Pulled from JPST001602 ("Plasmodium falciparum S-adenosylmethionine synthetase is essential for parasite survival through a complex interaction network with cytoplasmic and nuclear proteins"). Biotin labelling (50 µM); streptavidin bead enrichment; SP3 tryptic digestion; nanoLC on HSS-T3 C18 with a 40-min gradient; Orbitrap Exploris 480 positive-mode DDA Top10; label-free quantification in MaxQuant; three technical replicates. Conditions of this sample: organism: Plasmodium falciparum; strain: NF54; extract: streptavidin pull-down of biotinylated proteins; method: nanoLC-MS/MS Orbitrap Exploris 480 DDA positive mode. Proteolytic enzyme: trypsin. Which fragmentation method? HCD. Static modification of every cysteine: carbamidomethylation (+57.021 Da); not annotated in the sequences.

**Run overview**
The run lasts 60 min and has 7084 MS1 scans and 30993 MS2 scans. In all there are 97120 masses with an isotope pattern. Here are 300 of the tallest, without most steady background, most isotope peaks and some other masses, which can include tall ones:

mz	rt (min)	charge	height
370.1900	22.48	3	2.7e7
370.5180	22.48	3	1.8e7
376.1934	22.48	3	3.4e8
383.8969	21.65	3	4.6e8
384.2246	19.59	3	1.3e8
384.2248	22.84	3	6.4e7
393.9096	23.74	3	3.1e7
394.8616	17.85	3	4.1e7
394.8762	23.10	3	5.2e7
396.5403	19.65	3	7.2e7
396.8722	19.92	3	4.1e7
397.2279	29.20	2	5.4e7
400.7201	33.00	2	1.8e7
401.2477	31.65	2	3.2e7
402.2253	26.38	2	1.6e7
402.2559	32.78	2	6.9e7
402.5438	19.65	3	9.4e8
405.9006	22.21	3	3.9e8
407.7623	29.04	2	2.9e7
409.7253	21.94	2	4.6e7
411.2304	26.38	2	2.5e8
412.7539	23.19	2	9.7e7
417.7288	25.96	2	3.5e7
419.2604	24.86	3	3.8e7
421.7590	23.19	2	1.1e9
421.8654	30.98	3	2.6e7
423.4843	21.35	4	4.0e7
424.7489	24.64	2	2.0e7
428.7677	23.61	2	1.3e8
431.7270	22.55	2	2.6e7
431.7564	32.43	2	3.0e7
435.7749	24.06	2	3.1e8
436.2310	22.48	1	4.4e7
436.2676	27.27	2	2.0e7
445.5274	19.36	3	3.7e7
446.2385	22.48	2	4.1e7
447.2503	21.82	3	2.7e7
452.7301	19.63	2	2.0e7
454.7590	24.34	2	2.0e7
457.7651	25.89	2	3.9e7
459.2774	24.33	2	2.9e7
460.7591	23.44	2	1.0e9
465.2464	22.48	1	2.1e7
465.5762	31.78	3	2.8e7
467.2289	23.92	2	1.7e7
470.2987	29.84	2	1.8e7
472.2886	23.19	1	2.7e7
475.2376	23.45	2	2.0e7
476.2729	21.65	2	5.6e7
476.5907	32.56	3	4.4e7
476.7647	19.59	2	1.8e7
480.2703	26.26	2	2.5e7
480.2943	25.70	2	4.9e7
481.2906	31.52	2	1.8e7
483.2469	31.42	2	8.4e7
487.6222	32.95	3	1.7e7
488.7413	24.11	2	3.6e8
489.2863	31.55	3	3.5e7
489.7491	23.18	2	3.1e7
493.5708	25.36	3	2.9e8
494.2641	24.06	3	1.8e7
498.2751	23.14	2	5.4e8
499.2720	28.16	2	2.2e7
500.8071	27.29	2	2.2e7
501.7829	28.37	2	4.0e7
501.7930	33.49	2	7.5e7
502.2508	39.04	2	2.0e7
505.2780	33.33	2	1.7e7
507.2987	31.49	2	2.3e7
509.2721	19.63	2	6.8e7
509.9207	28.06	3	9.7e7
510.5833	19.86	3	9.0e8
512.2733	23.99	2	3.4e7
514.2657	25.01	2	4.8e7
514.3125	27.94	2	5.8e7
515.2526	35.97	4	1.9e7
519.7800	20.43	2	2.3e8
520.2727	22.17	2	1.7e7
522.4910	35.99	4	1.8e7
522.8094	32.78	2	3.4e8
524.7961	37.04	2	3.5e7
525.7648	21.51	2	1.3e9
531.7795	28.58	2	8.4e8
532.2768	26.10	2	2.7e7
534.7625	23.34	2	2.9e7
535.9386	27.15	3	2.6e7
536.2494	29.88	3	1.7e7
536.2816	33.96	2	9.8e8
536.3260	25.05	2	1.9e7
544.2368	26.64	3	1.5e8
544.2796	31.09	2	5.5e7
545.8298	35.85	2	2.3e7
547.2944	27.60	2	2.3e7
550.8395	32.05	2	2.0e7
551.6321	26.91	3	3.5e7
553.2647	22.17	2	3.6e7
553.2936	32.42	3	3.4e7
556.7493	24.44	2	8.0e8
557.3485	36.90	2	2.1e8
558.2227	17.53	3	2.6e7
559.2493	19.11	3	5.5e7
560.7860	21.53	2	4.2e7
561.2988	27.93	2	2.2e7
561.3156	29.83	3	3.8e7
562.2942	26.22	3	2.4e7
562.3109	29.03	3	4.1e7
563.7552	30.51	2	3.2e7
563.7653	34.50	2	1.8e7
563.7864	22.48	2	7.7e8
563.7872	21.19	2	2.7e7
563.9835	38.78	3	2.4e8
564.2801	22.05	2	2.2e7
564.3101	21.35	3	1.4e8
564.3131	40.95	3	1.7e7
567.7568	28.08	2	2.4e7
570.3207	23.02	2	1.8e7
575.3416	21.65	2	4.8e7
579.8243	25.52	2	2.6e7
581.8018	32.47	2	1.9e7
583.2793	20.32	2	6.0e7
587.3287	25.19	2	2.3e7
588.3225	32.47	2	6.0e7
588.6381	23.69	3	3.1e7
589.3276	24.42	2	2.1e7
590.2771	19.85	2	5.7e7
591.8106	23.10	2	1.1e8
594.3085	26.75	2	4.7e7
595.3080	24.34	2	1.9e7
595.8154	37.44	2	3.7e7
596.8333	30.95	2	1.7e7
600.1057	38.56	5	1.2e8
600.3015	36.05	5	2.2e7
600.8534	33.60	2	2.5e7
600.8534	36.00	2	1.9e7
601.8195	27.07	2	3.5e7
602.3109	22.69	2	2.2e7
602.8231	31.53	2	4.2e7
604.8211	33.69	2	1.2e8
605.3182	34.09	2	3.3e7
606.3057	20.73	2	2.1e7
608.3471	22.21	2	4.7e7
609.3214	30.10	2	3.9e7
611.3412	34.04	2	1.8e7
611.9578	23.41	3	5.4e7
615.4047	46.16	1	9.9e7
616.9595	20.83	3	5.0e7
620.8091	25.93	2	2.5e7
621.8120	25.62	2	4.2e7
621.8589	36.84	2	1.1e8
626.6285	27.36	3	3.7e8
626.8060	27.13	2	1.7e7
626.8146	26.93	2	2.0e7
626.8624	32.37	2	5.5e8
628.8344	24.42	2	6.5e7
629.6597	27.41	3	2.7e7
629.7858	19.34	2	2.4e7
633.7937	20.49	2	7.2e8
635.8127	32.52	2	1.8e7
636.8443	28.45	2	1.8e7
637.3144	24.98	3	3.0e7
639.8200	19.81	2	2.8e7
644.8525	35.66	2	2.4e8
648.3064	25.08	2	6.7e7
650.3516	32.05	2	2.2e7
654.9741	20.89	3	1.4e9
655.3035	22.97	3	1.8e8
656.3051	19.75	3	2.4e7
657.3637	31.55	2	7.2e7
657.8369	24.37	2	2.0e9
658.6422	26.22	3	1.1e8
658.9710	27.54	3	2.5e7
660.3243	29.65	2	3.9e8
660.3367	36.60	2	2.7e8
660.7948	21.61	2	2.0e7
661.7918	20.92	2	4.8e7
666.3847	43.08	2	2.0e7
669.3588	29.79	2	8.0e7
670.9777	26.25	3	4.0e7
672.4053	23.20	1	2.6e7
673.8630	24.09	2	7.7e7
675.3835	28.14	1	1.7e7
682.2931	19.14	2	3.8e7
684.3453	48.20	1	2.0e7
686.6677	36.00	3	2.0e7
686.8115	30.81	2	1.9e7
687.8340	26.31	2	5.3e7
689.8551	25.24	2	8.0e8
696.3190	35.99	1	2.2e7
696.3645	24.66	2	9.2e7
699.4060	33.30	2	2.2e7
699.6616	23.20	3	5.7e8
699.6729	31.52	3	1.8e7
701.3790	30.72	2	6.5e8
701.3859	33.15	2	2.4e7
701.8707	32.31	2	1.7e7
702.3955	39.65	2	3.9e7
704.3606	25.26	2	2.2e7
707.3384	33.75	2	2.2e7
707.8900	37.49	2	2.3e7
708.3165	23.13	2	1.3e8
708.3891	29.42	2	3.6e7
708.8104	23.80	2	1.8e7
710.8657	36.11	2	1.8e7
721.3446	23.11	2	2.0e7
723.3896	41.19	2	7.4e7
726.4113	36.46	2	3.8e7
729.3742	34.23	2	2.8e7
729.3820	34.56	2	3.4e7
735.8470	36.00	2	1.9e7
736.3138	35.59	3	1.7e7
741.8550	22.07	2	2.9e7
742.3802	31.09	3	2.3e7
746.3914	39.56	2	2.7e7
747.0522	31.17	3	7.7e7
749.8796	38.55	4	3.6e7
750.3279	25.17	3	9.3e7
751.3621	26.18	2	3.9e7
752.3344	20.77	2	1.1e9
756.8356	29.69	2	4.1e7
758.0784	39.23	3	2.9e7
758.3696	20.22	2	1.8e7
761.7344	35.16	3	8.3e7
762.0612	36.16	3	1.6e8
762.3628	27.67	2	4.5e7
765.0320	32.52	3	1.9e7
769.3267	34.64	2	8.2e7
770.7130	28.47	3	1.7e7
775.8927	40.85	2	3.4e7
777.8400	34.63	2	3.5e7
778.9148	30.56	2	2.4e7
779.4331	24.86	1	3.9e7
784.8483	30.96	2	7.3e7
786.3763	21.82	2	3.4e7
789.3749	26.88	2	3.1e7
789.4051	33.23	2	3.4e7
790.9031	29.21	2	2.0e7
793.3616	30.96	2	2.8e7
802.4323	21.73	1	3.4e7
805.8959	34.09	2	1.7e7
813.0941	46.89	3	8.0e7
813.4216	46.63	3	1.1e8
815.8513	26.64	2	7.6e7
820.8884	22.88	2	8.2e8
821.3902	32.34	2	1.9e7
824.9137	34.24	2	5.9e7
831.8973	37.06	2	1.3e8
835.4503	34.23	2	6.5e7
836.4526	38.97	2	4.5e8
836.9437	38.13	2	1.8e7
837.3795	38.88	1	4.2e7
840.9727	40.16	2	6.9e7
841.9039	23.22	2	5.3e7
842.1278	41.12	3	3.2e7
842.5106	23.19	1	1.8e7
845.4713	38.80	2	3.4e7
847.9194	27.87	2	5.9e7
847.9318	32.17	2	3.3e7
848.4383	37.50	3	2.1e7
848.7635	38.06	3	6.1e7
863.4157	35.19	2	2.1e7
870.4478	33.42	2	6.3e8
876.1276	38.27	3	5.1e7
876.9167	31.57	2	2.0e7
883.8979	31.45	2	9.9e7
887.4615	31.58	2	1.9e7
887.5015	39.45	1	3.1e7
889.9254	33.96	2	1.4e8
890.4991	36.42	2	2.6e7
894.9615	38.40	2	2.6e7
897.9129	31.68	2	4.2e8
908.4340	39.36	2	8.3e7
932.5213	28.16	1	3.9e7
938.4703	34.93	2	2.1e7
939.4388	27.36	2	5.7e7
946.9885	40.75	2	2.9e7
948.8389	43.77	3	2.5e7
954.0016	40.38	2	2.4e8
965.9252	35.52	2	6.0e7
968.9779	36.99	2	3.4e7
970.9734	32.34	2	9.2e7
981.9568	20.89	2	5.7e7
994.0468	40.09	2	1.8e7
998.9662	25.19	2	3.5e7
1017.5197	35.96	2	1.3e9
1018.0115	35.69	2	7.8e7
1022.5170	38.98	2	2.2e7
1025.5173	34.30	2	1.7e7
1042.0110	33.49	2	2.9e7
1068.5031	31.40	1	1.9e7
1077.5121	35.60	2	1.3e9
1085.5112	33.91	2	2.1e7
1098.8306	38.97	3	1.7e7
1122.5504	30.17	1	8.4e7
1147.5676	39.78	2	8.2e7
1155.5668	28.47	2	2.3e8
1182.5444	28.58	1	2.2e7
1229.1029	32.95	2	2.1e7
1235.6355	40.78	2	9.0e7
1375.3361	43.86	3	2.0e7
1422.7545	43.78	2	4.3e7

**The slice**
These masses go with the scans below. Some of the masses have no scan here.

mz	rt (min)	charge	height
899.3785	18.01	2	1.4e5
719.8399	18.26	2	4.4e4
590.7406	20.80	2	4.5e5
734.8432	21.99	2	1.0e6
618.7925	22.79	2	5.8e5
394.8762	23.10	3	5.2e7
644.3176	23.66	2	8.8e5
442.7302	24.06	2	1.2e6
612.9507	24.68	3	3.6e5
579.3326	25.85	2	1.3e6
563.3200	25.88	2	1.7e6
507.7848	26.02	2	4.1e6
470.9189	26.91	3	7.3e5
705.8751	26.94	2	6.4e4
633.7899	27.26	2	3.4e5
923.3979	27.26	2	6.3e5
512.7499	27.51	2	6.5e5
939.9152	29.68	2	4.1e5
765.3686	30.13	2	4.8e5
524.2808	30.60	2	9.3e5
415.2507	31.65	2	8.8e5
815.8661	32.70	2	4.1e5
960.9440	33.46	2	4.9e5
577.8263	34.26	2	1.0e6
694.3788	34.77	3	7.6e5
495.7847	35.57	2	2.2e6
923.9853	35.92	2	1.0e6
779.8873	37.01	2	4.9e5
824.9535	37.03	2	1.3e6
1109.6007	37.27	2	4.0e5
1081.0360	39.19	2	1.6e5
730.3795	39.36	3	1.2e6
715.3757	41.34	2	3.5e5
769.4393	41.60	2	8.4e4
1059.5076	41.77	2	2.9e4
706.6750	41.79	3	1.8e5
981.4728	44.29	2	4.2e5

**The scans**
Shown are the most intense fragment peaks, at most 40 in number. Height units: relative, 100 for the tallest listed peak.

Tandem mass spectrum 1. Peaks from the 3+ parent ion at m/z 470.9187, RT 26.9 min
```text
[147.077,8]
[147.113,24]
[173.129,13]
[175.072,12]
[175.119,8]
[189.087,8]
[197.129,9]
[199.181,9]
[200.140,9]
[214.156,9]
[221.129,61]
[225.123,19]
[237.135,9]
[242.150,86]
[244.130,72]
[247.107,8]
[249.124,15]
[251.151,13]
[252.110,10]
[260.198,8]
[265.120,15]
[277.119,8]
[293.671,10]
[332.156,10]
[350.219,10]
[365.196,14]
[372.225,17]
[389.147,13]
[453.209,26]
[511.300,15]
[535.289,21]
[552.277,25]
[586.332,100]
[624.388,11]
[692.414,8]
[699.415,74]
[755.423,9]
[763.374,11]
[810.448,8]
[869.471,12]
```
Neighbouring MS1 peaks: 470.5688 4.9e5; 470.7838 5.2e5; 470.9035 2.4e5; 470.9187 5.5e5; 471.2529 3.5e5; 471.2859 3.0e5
Assignment: DSIHVPNIYKPQ
Match confidence: confident
Fragment matches:
147.077  y1
175.072  a2
244.130  y2
350.219  IHV internal
372.225  y3
453.209  b4
535.289  y4
552.277  b5
763.374  b7

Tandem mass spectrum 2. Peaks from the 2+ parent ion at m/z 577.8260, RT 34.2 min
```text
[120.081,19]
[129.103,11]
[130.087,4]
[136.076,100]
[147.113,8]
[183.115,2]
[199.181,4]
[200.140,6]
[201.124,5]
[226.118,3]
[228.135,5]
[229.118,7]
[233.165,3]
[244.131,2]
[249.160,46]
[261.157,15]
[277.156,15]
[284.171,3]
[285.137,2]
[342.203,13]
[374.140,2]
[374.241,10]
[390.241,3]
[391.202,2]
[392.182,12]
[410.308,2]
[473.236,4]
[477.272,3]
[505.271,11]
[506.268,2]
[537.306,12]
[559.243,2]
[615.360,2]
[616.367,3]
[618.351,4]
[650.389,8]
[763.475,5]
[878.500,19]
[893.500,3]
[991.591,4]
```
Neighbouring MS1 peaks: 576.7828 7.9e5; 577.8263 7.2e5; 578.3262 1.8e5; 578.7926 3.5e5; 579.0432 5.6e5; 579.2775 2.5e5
Assignment: YLDIIYLNK
Match confidence: confident
Fragment matches:
129.103  y1-18
130.087  y1-17
136.076  immonium Y
147.113  y1
200.140  LN-28 internal
201.124  LD-28 internal
228.135  LN internal
229.118  LD internal
244.131  y2-17
249.160  a2
261.157  y2
277.156  b2
342.203  LDI internal
374.241  y3
390.241  IIY internal
391.202  YLN internal
392.182  b3
477.272  a4
505.271  b4
537.306  y4
618.351  b5
650.389  y5
763.475  y6
878.500  y7
991.591  y8

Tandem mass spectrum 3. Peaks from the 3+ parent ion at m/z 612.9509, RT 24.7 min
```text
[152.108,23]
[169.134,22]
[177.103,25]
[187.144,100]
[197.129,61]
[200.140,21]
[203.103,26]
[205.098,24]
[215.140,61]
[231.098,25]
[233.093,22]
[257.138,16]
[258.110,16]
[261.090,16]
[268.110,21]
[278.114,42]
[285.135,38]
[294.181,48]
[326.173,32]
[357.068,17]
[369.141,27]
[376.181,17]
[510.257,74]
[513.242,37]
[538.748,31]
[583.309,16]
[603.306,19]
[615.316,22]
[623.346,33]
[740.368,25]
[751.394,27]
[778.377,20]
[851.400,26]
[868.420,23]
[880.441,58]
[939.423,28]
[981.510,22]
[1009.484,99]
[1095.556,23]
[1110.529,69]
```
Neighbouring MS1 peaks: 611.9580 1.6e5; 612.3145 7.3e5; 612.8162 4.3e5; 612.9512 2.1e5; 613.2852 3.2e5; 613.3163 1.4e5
Assignment: FGNMEYNIQNIHNDK
Match confidence: confident
Fragment matches:
177.103  a2
205.098  b2
376.181  y3
513.242  y4
740.368  y6
851.400  y7-17
868.420  y7
981.510  y8
1095.556  y9

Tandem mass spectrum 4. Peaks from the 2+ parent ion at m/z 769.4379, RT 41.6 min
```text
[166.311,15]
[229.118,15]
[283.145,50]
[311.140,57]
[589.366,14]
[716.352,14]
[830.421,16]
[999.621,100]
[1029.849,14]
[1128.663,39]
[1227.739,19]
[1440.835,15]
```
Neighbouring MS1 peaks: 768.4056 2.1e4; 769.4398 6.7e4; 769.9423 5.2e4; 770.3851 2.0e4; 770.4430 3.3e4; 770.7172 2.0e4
Assignment: YFVEPSLITIVTR
Match confidence: fairly confident
Fragment matches:
229.118  VE internal
283.145  a2
311.140  b2
589.366  y5
999.621  y9
1128.663  y10
1227.739  y11

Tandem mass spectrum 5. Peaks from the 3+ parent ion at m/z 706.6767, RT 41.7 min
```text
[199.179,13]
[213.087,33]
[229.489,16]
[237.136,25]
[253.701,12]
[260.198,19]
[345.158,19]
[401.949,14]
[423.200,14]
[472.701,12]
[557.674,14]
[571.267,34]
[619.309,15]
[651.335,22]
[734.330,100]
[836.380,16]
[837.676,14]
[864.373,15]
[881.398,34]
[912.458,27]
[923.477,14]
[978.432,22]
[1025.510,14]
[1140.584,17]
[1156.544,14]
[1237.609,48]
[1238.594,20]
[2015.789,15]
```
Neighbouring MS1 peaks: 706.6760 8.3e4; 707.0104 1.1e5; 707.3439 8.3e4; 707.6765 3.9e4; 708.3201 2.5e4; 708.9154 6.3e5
Assignment: VHGYNYFPDINFFEDIK
Match confidence: fairly confident
Fragment matches:
213.087  PD internal
237.136  b2
260.198  y2
571.267  b5
619.309  y10(2+)
651.335  y5
734.330  b6
864.373  b7-17
881.398  b7
912.458  y7
1237.609  y10

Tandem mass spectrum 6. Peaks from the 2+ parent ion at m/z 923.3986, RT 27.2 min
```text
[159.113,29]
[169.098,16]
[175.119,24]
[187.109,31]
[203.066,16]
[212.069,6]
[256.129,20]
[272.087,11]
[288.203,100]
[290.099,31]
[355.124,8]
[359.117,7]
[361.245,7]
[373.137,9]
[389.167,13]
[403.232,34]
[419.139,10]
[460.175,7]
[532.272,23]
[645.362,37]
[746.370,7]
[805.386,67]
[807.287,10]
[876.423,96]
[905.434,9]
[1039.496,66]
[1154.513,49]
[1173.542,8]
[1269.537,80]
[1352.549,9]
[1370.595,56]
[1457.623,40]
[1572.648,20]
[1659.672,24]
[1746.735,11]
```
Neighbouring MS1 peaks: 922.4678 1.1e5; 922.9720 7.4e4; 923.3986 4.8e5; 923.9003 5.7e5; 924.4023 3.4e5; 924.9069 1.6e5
Assignment: VSSDSTDDYACLEDIR
Match confidence: confident
Fragment matches:
159.113  a2
169.098  b2-18
175.119  y1
187.109  b2
203.066  SD internal
256.129  b3-18
272.087  SSD-18 internal
288.203  y2
290.099  SSD internal
389.167  b4
403.232  y3
419.139  DSTD internal
532.272  y4
645.362  y5
805.386  y6
807.287  b8
876.423  y7
1039.496  y8
1154.513  y9
1269.537  y10
1370.595  y11
1457.623  y12
1572.648  y13
1659.672  y14
1746.735  y15

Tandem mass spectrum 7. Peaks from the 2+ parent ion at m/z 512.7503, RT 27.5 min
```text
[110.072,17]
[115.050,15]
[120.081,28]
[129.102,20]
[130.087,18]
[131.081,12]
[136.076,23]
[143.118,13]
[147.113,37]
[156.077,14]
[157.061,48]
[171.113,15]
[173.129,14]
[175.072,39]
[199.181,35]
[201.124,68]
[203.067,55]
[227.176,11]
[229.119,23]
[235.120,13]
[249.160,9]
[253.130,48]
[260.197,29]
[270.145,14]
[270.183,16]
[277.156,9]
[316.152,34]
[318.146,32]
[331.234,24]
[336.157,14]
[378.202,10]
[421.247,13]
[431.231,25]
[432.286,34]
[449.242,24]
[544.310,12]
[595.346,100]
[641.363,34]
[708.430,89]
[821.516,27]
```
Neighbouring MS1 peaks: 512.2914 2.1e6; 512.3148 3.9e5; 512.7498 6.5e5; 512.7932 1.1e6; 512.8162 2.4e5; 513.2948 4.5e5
Assignment: DLLNNAMPH
Match confidence: tentative
Fragment matches:
110.072  immonium H
156.077  y1
201.124  a2
229.119  b2
235.120  y2-18
253.130  y2

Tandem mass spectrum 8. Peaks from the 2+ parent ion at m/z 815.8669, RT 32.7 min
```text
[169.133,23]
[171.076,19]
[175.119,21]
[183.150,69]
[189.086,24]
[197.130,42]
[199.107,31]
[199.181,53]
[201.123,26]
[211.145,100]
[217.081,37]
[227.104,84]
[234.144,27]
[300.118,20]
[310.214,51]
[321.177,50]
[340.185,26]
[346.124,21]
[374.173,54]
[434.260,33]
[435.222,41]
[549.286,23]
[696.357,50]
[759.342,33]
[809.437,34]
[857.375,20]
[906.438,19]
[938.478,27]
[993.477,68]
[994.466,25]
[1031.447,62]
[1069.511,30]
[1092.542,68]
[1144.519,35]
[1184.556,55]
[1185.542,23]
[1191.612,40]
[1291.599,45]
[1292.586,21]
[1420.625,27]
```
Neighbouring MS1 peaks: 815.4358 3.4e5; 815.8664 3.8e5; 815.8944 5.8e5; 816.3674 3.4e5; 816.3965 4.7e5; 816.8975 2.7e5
Assignment: TDTEDMEIFDISSK
Match confidence: confident
Fragment matches:
189.086  a2
217.081  b2
234.144  y2
300.118  b3-18
321.177  y3
346.124  DTE internal
374.173  MEI internal
434.260  y4
549.286  y5
696.357  y6
809.437  y7
938.478  y8
1069.511  y9
1184.556  y10

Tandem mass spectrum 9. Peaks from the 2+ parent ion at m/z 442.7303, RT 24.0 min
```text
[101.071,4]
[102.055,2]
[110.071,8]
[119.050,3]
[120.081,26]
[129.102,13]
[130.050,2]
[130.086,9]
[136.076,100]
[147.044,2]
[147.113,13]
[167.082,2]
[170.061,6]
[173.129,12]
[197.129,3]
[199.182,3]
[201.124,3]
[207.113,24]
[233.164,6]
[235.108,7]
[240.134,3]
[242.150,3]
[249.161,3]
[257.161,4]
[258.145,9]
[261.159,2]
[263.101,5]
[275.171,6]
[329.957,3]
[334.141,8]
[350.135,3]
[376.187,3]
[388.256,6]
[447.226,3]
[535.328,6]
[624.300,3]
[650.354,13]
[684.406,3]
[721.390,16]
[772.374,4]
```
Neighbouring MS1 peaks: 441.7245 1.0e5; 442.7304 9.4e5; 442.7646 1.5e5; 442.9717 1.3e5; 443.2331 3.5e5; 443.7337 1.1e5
Assignment: YADFLQK
Match confidence: confident
Fragment matches:
101.071  immonium Q
120.081  immonium F
129.102  y1-18
130.086  y1-17
136.076  immonium Y
147.113  y1
207.113  a2
233.164  FL-28 internal
235.108  b2
242.150  LQ internal
257.161  y2-18
258.145  y2-17
261.159  FL internal
263.101  DF internal
275.171  y2
334.141  ADF internal
350.135  b3
376.187  DFL internal
388.256  y3
447.226  ADFL internal
535.328  y4
650.354  y5
721.390  y6

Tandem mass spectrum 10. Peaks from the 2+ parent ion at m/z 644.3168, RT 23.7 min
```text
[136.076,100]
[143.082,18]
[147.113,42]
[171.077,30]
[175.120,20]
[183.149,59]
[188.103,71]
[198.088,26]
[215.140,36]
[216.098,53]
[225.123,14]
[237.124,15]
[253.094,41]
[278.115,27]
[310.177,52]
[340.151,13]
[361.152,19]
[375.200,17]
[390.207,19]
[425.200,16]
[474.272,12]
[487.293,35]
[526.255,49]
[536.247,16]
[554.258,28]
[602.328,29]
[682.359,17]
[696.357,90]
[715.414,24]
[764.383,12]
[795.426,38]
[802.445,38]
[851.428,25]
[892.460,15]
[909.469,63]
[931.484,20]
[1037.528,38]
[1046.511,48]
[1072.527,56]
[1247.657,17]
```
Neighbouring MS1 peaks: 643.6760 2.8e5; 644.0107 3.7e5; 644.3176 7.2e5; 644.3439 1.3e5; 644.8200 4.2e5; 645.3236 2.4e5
Assignment: NTYNVGITDYK
Match confidence: confident
Fragment matches:
136.076  immonium Y
147.113  y1
188.103  a2
198.088  b2-18
215.140  IT internal
216.098  b2
278.115  YN internal
310.177  y2
361.152  b3-18
425.200  y3
526.255  y4
696.357  y6
795.426  y7
909.469  y8
1072.527  y9
Looks chimeric with: ELDESLQVAER [z=2] - y1 175.120, y3 375.200, y5 602.328, y6 715.414, y7 802.445, y8 931.484, y9 1046.511

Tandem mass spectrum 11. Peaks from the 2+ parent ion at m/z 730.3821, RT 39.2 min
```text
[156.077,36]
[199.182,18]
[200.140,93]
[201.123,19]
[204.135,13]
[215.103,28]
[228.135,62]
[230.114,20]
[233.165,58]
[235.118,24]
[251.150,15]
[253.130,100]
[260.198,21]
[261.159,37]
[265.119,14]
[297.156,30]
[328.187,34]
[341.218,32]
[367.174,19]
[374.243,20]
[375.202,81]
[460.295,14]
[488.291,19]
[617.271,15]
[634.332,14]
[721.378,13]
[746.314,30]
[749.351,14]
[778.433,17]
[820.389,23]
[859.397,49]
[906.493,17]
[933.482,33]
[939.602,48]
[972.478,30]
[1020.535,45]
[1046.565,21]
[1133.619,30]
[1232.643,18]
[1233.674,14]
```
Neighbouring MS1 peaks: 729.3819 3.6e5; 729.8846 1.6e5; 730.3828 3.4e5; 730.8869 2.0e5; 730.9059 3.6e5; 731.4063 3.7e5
Assignment: FLNLLIESYNPH
Match confidence: confident
Fragment matches:
156.077  y1
233.165  a2
235.118  y2-18
253.130  y2
261.159  b2
341.218  LNL internal
367.174  y3
375.202  b3
460.295  a4
488.291  b4
617.271  y5
721.378  precursor-18(2+)
746.314  y6
859.397  y7
972.478  y8

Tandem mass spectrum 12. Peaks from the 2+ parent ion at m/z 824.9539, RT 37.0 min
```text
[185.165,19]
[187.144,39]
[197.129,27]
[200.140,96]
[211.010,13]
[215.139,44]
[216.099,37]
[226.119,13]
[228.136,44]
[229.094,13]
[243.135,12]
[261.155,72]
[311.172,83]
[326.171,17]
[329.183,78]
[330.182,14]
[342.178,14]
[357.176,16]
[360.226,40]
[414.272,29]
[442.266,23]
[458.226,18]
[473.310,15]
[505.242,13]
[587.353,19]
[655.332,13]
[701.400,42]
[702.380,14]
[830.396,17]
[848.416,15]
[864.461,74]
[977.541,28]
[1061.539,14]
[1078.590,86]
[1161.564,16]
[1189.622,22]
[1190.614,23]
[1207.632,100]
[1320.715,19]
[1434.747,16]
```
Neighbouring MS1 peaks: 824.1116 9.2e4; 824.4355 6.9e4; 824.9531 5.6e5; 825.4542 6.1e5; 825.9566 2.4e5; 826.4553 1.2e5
Assignment: LTNIETLYNNLVNK
Match confidence: confident
Fragment matches:
187.144  a2
197.129  b2-18
200.140  NI-28 internal
215.139  b2
216.099  TN internal
228.136  NI internal
229.094  NN internal
243.135  IE internal
261.155  y2
311.172  b3-18
329.183  b3
342.178  NNL internal
357.176  NIE internal
360.226  y3
414.272  a4
442.266  b4
458.226  TNIE internal
473.310  y4
505.242  LYNN internal
587.353  y5
655.332  b6-17
701.400  y6
864.461  y7
977.541  y8
1078.590  y9
1189.622  y10-18
1190.614  y10-17
1207.632  y10
1320.715  y11
1434.747  y12

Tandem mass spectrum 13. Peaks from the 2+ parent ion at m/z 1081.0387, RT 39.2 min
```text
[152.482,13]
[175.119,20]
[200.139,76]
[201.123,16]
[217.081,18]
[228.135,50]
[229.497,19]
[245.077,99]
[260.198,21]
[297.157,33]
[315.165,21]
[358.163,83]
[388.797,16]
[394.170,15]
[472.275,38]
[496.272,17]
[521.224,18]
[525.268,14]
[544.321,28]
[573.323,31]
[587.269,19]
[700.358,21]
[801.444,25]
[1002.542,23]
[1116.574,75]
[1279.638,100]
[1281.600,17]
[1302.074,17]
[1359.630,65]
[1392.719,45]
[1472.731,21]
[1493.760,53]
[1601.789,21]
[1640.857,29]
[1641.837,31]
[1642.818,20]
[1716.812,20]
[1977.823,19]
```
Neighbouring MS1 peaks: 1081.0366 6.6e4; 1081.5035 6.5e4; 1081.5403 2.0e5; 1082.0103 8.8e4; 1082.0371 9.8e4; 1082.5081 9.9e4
Assignment: DELYFTLYNSNSGIANALR
Match confidence: confident
Fragment matches:
175.119  y1
217.081  a2
245.077  b2
358.163  b3
521.224  b4
525.268  LYFT internal
544.321  y5
801.444  y8
1002.542  y10
1116.574  y11
1279.638  y12
1392.719  y13
1493.760  y14
1640.857  y15

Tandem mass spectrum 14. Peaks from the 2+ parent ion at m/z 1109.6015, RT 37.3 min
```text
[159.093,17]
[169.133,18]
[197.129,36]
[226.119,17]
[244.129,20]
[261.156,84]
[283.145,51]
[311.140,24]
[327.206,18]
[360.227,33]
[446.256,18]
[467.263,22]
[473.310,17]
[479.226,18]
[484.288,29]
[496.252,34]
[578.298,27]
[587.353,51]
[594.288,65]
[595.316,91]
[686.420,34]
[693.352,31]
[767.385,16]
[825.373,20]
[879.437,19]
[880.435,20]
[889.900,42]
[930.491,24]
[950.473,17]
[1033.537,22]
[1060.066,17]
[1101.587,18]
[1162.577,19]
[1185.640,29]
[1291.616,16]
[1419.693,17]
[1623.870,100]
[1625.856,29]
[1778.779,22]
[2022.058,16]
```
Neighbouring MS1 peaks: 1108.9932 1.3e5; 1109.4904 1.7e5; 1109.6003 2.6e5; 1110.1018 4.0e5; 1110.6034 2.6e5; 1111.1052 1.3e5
Assignment: VPVGNQPQNVEEQIVNLVNK
Match confidence: confident
Fragment matches:
169.133  a2
197.129  b2
226.119  QP internal
244.129  y2-17
261.156  y2
360.227  y3
467.263  b5
473.310  y4
496.252  PVGNQ internal
578.298  b6-17
587.353  y5
595.316  b6
686.420  y6
1033.537  b10
1060.066  y19(2+)
1162.577  b11
1185.640  y10
1291.616  b12
1419.693  b13
1623.870  y14
2022.058  y18

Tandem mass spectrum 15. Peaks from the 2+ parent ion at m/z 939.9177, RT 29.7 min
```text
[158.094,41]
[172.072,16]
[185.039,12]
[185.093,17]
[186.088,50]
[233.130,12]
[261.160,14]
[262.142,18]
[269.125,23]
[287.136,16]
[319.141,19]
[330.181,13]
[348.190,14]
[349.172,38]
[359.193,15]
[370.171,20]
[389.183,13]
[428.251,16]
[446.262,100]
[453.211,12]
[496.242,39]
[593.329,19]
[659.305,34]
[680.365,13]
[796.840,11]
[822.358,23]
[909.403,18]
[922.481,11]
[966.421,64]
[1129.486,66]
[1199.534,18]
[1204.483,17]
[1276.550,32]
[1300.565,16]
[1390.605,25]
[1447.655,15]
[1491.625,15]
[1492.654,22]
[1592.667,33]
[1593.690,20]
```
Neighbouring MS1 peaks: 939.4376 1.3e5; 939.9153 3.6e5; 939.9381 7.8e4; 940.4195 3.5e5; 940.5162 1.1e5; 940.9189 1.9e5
Assignment: NATTTNFYGSYYFSDK
Match confidence: confident
Fragment matches:
158.094  a2
186.088  b2
262.142  y2
269.125  b3-18
287.136  b3
349.172  y3
370.171  b4-18
496.242  y4
659.305  y5
796.840  y13(2+)
822.358  y6
909.403  y7
966.421  y8
1129.486  y9
1276.550  y10
1390.605  y11
1491.625  y12

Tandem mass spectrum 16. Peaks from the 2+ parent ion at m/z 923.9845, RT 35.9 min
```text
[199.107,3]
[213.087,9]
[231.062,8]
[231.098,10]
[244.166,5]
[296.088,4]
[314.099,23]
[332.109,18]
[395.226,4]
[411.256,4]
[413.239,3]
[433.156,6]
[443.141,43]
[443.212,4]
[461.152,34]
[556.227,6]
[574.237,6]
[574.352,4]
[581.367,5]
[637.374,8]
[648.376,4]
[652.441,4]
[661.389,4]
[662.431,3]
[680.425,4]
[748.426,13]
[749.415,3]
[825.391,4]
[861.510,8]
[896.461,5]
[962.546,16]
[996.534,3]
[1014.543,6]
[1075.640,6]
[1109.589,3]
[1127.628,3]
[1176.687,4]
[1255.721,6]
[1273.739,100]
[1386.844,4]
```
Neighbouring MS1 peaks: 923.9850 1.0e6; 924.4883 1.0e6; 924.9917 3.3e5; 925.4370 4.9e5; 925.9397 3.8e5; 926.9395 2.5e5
Assignment: DDTEIPTLTISSTNVLK
Match confidence: confident
Fragment matches:
199.107  PT internal
213.087  TE-18 internal
231.062  b2
231.098  TE internal
314.099  b3-18
332.109  b3
413.239  PTLT internal
433.156  a4
443.141  b4-18
461.152  b4
556.227  b5-18
574.237  b5
574.352  y5
637.374  y12(2+)
661.389  y6
748.426  y7
861.510  y8
962.546  y9
1075.640  y10
1176.687  y11
1255.721  y12-18
1273.739  y12

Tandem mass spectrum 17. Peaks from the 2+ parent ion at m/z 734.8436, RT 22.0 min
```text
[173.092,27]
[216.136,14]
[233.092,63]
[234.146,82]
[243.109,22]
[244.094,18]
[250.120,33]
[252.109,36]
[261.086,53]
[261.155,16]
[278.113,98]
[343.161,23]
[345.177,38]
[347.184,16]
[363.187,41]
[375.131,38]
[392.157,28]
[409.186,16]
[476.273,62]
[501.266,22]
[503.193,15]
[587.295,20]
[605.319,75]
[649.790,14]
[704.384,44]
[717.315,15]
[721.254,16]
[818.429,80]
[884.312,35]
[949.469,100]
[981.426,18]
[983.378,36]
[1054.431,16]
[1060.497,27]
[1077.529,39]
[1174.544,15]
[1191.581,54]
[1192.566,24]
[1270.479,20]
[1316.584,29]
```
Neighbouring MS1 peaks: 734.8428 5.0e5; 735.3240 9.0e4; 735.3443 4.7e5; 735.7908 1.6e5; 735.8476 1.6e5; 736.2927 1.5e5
Assignment: YNNQMNVELESK
Match confidence: confident
Fragment matches:
216.136  y2-18
234.146  y2
243.109  NQ internal
250.120  a2
261.086  b2-17
278.113  b2
343.161  NVE internal
345.177  y3-18
363.187  y3
375.131  b3-17
392.157  b3
476.273  y4
503.193  b4-17
605.319  y5
704.384  y6
818.429  y7
949.469  y8
1060.497  y9-17
1077.529  y9
1174.544  y10-17
1191.581  y10

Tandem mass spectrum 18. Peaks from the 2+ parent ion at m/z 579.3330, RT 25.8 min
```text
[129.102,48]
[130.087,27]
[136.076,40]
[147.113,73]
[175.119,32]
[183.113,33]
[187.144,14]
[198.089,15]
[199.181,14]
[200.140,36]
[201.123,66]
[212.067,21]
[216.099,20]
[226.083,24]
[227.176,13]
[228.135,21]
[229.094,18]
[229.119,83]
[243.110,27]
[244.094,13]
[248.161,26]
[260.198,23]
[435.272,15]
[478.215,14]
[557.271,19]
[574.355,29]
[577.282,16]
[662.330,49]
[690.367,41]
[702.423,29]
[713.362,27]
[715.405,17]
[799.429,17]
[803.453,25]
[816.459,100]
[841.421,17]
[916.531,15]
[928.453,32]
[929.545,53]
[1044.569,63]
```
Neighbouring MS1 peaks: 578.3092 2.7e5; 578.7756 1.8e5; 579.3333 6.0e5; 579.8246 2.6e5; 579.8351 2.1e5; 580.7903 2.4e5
Assignment: IDINQSNIIK
Match confidence: confident
Fragment matches:
129.102  y1-18
130.087  y1-17
147.113  y1
198.089  QS-18 internal
199.181  II-28 internal
200.140  IN-28 internal
201.123  a2
216.099  QS internal
227.176  II internal
228.135  IN internal
229.119  b2
243.110  NQ internal
260.198  y2
574.355  y5
702.423  y6
799.429  y7-17
816.459  y7
929.545  y8
1044.569  y9

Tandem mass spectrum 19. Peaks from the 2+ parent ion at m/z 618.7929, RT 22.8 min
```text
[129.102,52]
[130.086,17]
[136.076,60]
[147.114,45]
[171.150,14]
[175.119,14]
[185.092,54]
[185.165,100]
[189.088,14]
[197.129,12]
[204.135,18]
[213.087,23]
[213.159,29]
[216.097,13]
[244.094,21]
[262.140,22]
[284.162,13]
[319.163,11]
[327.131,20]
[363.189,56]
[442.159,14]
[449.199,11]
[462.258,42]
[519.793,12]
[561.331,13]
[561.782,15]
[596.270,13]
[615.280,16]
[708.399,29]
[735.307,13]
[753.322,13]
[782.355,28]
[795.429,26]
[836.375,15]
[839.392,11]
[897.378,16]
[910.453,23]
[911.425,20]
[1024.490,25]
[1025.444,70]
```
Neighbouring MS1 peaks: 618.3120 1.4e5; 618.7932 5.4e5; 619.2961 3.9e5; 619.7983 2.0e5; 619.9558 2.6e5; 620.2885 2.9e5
Assignment: DPNDSFVVTDK
Match confidence: confident
Fragment matches:
129.102  y1-18
130.086  y1-17
147.114  y1
185.092  a2
213.087  b2
262.140  y2
327.131  b3
363.189  y3
442.159  b4
462.258  y4
561.331  y5
708.399  y6
795.429  y7
910.453  y8
1024.490  y9

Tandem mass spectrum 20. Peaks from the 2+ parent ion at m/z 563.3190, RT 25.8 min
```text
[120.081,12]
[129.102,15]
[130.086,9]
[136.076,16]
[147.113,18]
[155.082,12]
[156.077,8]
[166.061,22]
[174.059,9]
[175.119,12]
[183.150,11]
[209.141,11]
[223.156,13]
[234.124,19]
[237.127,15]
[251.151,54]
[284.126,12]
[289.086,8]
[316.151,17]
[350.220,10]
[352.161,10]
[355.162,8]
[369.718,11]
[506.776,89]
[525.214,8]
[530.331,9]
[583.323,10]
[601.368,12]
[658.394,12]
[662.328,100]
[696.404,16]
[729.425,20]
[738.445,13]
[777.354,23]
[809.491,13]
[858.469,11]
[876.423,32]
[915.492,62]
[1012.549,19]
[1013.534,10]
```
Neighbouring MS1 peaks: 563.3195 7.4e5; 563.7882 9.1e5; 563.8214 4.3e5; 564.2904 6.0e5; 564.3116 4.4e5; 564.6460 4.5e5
Assignment: LPGEAQLIER
Match confidence: confident
Fragment matches:
175.119  y1
183.150  a2
284.126  PGE internal
355.162  PGEA internal
506.776  y9(2+)
530.331  y4
658.394  y5
729.425  y6
858.469  y7
915.492  y8
1012.549  y9
Looks chimeric with: LHVDPENFR [z=2] - b2 251.151, b3 350.220, y5 662.328, y6 777.354, y7 876.423

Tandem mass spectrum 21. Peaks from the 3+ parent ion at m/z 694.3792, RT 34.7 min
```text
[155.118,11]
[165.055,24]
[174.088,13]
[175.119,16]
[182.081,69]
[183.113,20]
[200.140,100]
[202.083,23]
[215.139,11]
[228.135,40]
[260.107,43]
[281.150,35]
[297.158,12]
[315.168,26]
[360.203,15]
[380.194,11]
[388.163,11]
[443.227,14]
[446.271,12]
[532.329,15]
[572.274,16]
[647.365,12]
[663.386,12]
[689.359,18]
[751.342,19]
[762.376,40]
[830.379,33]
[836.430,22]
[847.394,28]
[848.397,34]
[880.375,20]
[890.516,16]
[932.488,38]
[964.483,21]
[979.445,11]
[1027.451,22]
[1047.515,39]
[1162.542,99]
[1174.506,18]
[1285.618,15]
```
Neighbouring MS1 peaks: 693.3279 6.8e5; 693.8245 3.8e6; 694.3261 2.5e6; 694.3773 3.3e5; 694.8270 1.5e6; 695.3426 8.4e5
Assignment: ELHLLGVQVQQFQDVATR
Match confidence: confident
Fragment matches:
175.119  y1
215.139  a2
281.150  y5(2+)
380.194  b3
446.271  y4
663.386  b6
689.359  y6
836.430  y7
890.516  b8
964.483  y8

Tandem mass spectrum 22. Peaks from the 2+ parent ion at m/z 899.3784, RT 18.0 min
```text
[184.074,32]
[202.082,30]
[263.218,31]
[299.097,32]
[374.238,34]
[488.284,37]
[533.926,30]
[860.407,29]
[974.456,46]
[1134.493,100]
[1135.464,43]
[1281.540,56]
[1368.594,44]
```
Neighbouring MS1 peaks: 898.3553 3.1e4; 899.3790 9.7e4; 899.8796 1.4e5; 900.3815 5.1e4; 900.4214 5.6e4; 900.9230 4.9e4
Assignment: NSNNSFCNNEENNLK
Match confidence: confident
Fragment matches:
184.074  b2-18
202.082  b2
299.097  b3-17
374.238  y3
488.284  y4
860.407  y7
974.456  y8
1134.493  y9
1281.540  y10
1368.594  y11

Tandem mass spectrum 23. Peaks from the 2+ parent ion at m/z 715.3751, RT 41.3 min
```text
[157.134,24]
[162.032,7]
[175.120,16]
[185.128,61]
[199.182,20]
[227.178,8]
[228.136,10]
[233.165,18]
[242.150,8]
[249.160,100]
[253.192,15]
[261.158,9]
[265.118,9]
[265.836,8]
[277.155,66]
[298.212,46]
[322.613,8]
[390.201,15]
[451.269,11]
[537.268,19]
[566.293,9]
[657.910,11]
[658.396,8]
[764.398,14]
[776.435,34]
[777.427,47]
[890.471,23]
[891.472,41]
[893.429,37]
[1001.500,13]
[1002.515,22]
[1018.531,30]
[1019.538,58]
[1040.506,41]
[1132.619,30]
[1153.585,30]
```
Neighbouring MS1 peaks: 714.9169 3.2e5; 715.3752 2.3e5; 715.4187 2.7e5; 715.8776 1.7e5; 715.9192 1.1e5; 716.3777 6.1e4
Assignment: LYLFENIFNEK
Match confidence: confident
Fragment matches:
249.160  a2
277.155  b2
390.201  y3
537.268  y4
764.398  y6
893.429  y7
1040.506  y8
1153.585  y9

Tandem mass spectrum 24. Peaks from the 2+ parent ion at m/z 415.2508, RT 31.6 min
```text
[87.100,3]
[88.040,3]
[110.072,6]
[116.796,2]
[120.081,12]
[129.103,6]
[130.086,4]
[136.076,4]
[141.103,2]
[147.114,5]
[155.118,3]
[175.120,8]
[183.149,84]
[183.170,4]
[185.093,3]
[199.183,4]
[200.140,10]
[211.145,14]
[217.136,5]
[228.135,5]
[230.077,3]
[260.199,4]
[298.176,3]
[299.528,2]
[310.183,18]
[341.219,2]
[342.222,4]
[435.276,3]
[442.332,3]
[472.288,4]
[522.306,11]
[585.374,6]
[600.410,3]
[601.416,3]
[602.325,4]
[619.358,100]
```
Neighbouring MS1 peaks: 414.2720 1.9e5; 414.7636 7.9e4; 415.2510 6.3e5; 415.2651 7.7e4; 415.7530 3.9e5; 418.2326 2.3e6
Assignment: PIPSLFR
Match confidence: leaning
Fragment matches:
120.081  immonium F
175.120  y1
183.149  a2
185.093  PS internal
211.145  b2
298.176  IPS internal
310.183  y5(2+)
435.276  y3
522.306  y4
619.358  y5

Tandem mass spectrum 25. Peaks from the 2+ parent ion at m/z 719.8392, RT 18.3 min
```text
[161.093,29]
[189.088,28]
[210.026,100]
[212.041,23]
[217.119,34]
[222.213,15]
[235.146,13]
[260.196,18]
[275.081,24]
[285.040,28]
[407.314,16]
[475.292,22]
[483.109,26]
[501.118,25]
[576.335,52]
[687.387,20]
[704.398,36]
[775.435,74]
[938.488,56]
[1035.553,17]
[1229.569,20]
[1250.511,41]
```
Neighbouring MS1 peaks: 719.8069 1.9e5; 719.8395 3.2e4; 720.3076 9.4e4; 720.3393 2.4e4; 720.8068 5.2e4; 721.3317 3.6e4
Assignment: NCEPGEKPNPVPT
Match confidence: leaning
Fragment matches:
217.119  y2
275.081  b2
938.488  y9
1035.553  y10

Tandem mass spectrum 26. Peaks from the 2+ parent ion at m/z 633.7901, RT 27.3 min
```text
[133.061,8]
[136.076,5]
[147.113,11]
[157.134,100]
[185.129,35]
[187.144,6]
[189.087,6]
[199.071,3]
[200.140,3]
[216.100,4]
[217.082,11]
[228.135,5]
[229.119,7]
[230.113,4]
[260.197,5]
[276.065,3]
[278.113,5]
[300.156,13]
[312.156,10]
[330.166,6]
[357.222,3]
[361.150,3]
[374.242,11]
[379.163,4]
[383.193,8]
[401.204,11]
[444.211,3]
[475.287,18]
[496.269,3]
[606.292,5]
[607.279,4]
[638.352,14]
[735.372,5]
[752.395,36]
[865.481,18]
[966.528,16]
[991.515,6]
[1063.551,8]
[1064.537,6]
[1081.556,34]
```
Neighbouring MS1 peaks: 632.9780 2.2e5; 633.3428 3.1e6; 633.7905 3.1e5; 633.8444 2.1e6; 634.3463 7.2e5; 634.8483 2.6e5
Assignment: none found

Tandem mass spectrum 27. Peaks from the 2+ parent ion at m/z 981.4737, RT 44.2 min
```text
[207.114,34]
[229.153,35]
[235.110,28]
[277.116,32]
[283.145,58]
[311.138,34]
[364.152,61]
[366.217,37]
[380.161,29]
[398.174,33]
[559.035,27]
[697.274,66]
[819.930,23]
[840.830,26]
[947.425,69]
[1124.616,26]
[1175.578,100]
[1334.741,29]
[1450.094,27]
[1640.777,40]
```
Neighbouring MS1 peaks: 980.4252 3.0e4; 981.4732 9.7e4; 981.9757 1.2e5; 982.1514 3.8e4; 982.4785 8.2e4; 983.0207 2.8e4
Assignment: YFSFELPYYSADIHPL
Match confidence: fairly confident
Fragment matches:
207.114  FS-28 internal
229.153  y2
235.110  FS internal
283.145  a2
311.138  b2
364.152  SFE internal
366.217  y3
380.161  b3-18
398.174  b3
1175.578  y10

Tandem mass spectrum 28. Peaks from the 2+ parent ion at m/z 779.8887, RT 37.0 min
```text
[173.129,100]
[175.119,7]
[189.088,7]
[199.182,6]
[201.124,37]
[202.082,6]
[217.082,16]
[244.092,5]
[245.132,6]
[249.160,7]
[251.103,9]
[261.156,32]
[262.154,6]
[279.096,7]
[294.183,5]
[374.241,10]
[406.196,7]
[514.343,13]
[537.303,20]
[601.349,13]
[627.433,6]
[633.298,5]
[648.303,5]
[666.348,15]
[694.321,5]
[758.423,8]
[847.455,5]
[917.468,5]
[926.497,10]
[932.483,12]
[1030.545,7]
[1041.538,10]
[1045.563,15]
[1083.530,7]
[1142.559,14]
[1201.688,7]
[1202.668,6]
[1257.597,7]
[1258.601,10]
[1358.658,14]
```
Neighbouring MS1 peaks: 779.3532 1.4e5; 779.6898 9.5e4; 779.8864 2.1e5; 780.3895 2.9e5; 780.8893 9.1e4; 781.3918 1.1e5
Assignment: SLTDTDFLEYINK
Match confidence: confident
Fragment matches:
173.129  a2
189.088  TD-28 internal
201.124  b2
217.082  TD internal
261.156  y2
374.241  y3
406.196  LEY internal
537.303  y4
666.348  y5
926.497  y7
1041.538  y8
1142.559  y9
1257.597  y10
1258.601  y10 M+1
1358.658  y11

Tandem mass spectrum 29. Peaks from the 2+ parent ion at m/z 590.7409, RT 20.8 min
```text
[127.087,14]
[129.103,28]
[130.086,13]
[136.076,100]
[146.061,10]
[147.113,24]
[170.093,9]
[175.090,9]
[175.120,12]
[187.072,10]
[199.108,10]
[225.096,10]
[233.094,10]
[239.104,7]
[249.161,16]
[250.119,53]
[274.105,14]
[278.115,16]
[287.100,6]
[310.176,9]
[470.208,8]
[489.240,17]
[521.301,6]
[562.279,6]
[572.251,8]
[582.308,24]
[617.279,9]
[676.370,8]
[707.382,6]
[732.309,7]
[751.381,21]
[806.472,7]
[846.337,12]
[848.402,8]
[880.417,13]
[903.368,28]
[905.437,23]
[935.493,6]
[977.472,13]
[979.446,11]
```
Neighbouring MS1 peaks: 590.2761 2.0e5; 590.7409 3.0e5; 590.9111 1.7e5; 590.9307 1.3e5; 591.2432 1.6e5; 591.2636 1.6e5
Assignment: NYGNDFCYK
Match confidence: confident
Fragment matches:
129.103  y1-18
130.086  y1-17
136.076  immonium Y
147.113  y1
250.119  a2
278.115  b2
287.100  GND internal
310.176  y2
470.208  y3
617.279  y4
732.309  y5
846.337  y6
903.368  y7

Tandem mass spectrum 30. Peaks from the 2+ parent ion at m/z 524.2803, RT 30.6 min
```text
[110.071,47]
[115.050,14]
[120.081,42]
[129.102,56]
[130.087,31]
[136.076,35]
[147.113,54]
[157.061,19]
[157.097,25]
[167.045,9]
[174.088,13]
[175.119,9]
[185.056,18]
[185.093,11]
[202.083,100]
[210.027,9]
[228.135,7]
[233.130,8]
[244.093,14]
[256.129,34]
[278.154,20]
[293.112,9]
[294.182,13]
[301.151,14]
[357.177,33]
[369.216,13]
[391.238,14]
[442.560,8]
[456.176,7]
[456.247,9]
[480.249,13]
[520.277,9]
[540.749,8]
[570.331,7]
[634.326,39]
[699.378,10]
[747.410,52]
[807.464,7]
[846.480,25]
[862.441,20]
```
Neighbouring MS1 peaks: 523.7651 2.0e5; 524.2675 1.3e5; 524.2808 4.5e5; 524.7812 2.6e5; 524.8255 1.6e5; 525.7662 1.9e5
Assignment: SNVLNEIMK
Match confidence: confident
Fragment matches:
129.102  y1-18
130.087  y1-17
147.113  y1
174.088  a2
185.056  b2-17
202.083  b2
228.135  LN internal
244.093  NE internal
278.154  y2
301.151  b3
357.177  LNE internal
391.238  y3
456.247  VLNE internal
520.277  y4
634.326  y5
747.410  y6
846.480  y7

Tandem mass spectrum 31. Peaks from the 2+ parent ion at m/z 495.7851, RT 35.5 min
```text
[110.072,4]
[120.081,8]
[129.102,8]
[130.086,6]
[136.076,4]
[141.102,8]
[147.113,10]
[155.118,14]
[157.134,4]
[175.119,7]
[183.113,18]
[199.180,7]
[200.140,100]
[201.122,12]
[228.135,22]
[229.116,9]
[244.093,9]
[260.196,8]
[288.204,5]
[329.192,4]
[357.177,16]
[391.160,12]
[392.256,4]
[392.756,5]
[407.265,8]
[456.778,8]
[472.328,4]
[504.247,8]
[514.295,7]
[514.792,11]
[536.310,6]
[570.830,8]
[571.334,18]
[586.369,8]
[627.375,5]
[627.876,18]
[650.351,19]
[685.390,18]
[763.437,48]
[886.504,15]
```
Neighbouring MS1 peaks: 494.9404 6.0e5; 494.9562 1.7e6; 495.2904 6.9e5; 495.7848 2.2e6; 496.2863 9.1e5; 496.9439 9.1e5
Assignment: NIINEFLK
Match confidence: confident
Fragment matches:
120.081  immonium F
129.102  y1-18
130.086  y1-17
147.113  y1
200.140  a2
228.135  b2
244.093  NE internal
260.196  y2
357.177  INE internal
391.160  NEF internal
407.265  y3
504.247  INEF internal
536.310  y4
650.351  y5
763.437  y6

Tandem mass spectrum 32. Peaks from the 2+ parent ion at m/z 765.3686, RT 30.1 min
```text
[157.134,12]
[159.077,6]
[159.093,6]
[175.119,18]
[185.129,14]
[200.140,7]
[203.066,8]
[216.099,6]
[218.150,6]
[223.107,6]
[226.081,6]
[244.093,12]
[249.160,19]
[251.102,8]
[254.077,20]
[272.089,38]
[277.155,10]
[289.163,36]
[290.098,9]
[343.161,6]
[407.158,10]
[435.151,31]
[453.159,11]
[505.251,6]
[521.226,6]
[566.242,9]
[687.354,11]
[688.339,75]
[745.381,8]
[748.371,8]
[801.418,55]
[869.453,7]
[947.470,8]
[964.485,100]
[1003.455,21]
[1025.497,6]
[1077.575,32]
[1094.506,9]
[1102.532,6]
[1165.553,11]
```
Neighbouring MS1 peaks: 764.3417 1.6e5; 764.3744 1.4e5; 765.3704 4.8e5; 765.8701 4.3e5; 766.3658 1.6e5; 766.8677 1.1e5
Assignment: DSSYIYIGNLDNR
Match confidence: confident
Fragment matches:
175.119  y1
203.066  b2
223.107  SY-28 internal
249.160  YI-28 internal
251.102  SY internal
272.089  b3-18
277.155  YI internal
289.163  y2
290.098  b3
343.161  NLD internal
435.151  b4-18
453.159  b4
566.242  b5
688.339  y6
801.418  y7
947.470  y8-17
964.485  y8
1077.575  y9

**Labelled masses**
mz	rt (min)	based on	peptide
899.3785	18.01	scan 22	NSNNSFCNNEENNLK
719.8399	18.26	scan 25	NCEPGEKPNPVPT (uncertain)
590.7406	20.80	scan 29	NYGNDFCYK
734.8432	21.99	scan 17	YNNQMNVELESK
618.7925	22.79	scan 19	DPNDSFVVTDK
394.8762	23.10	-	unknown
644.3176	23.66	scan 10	NTYNVGITDYK
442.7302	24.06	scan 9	YADFLQK
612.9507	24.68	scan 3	FGNMEYNIQNIHNDK
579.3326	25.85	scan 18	IDINQSNIIK
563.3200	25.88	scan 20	LPGEAQLIER
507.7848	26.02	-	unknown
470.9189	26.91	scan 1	DSIHVPNIYKPQ
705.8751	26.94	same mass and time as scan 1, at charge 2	DSIHVPNIYKPQ
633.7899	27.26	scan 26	unknown
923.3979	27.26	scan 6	VSSDSTDDYACLEDIR
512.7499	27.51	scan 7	DLLNNAMPH (only a guess)
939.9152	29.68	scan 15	NATTTNFYGSYYFSDK
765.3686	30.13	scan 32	DSSYIYIGNLDNR
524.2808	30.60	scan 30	SNVLNEIMK
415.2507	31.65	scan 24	PIPSLFR (uncertain)
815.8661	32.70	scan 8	TDTEDMEIFDISSK
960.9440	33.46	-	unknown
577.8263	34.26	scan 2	YLDIIYLNK
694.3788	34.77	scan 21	ELHLLGVQVQQFQDVATR
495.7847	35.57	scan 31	NIINEFLK
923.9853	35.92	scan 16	DDTEIPTLTISSTNVLK
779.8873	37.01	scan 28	SLTDTDFLEYINK
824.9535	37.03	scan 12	LTNIETLYNNLVNK
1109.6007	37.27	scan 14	VPVGNQPQNVEEQIVNLVNK
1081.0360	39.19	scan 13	DELYFTLYNSNSGIANALR
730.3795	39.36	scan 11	FLNLLIESYNPH
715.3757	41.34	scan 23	LYLFENIFNEK
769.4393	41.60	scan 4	YFVEPSLITIVTR
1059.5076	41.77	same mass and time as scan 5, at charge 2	VHGYNYFPDINFFEDIK
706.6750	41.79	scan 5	VHGYNYFPDINFFEDIK
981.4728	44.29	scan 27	YFSFELPYYSADIHPL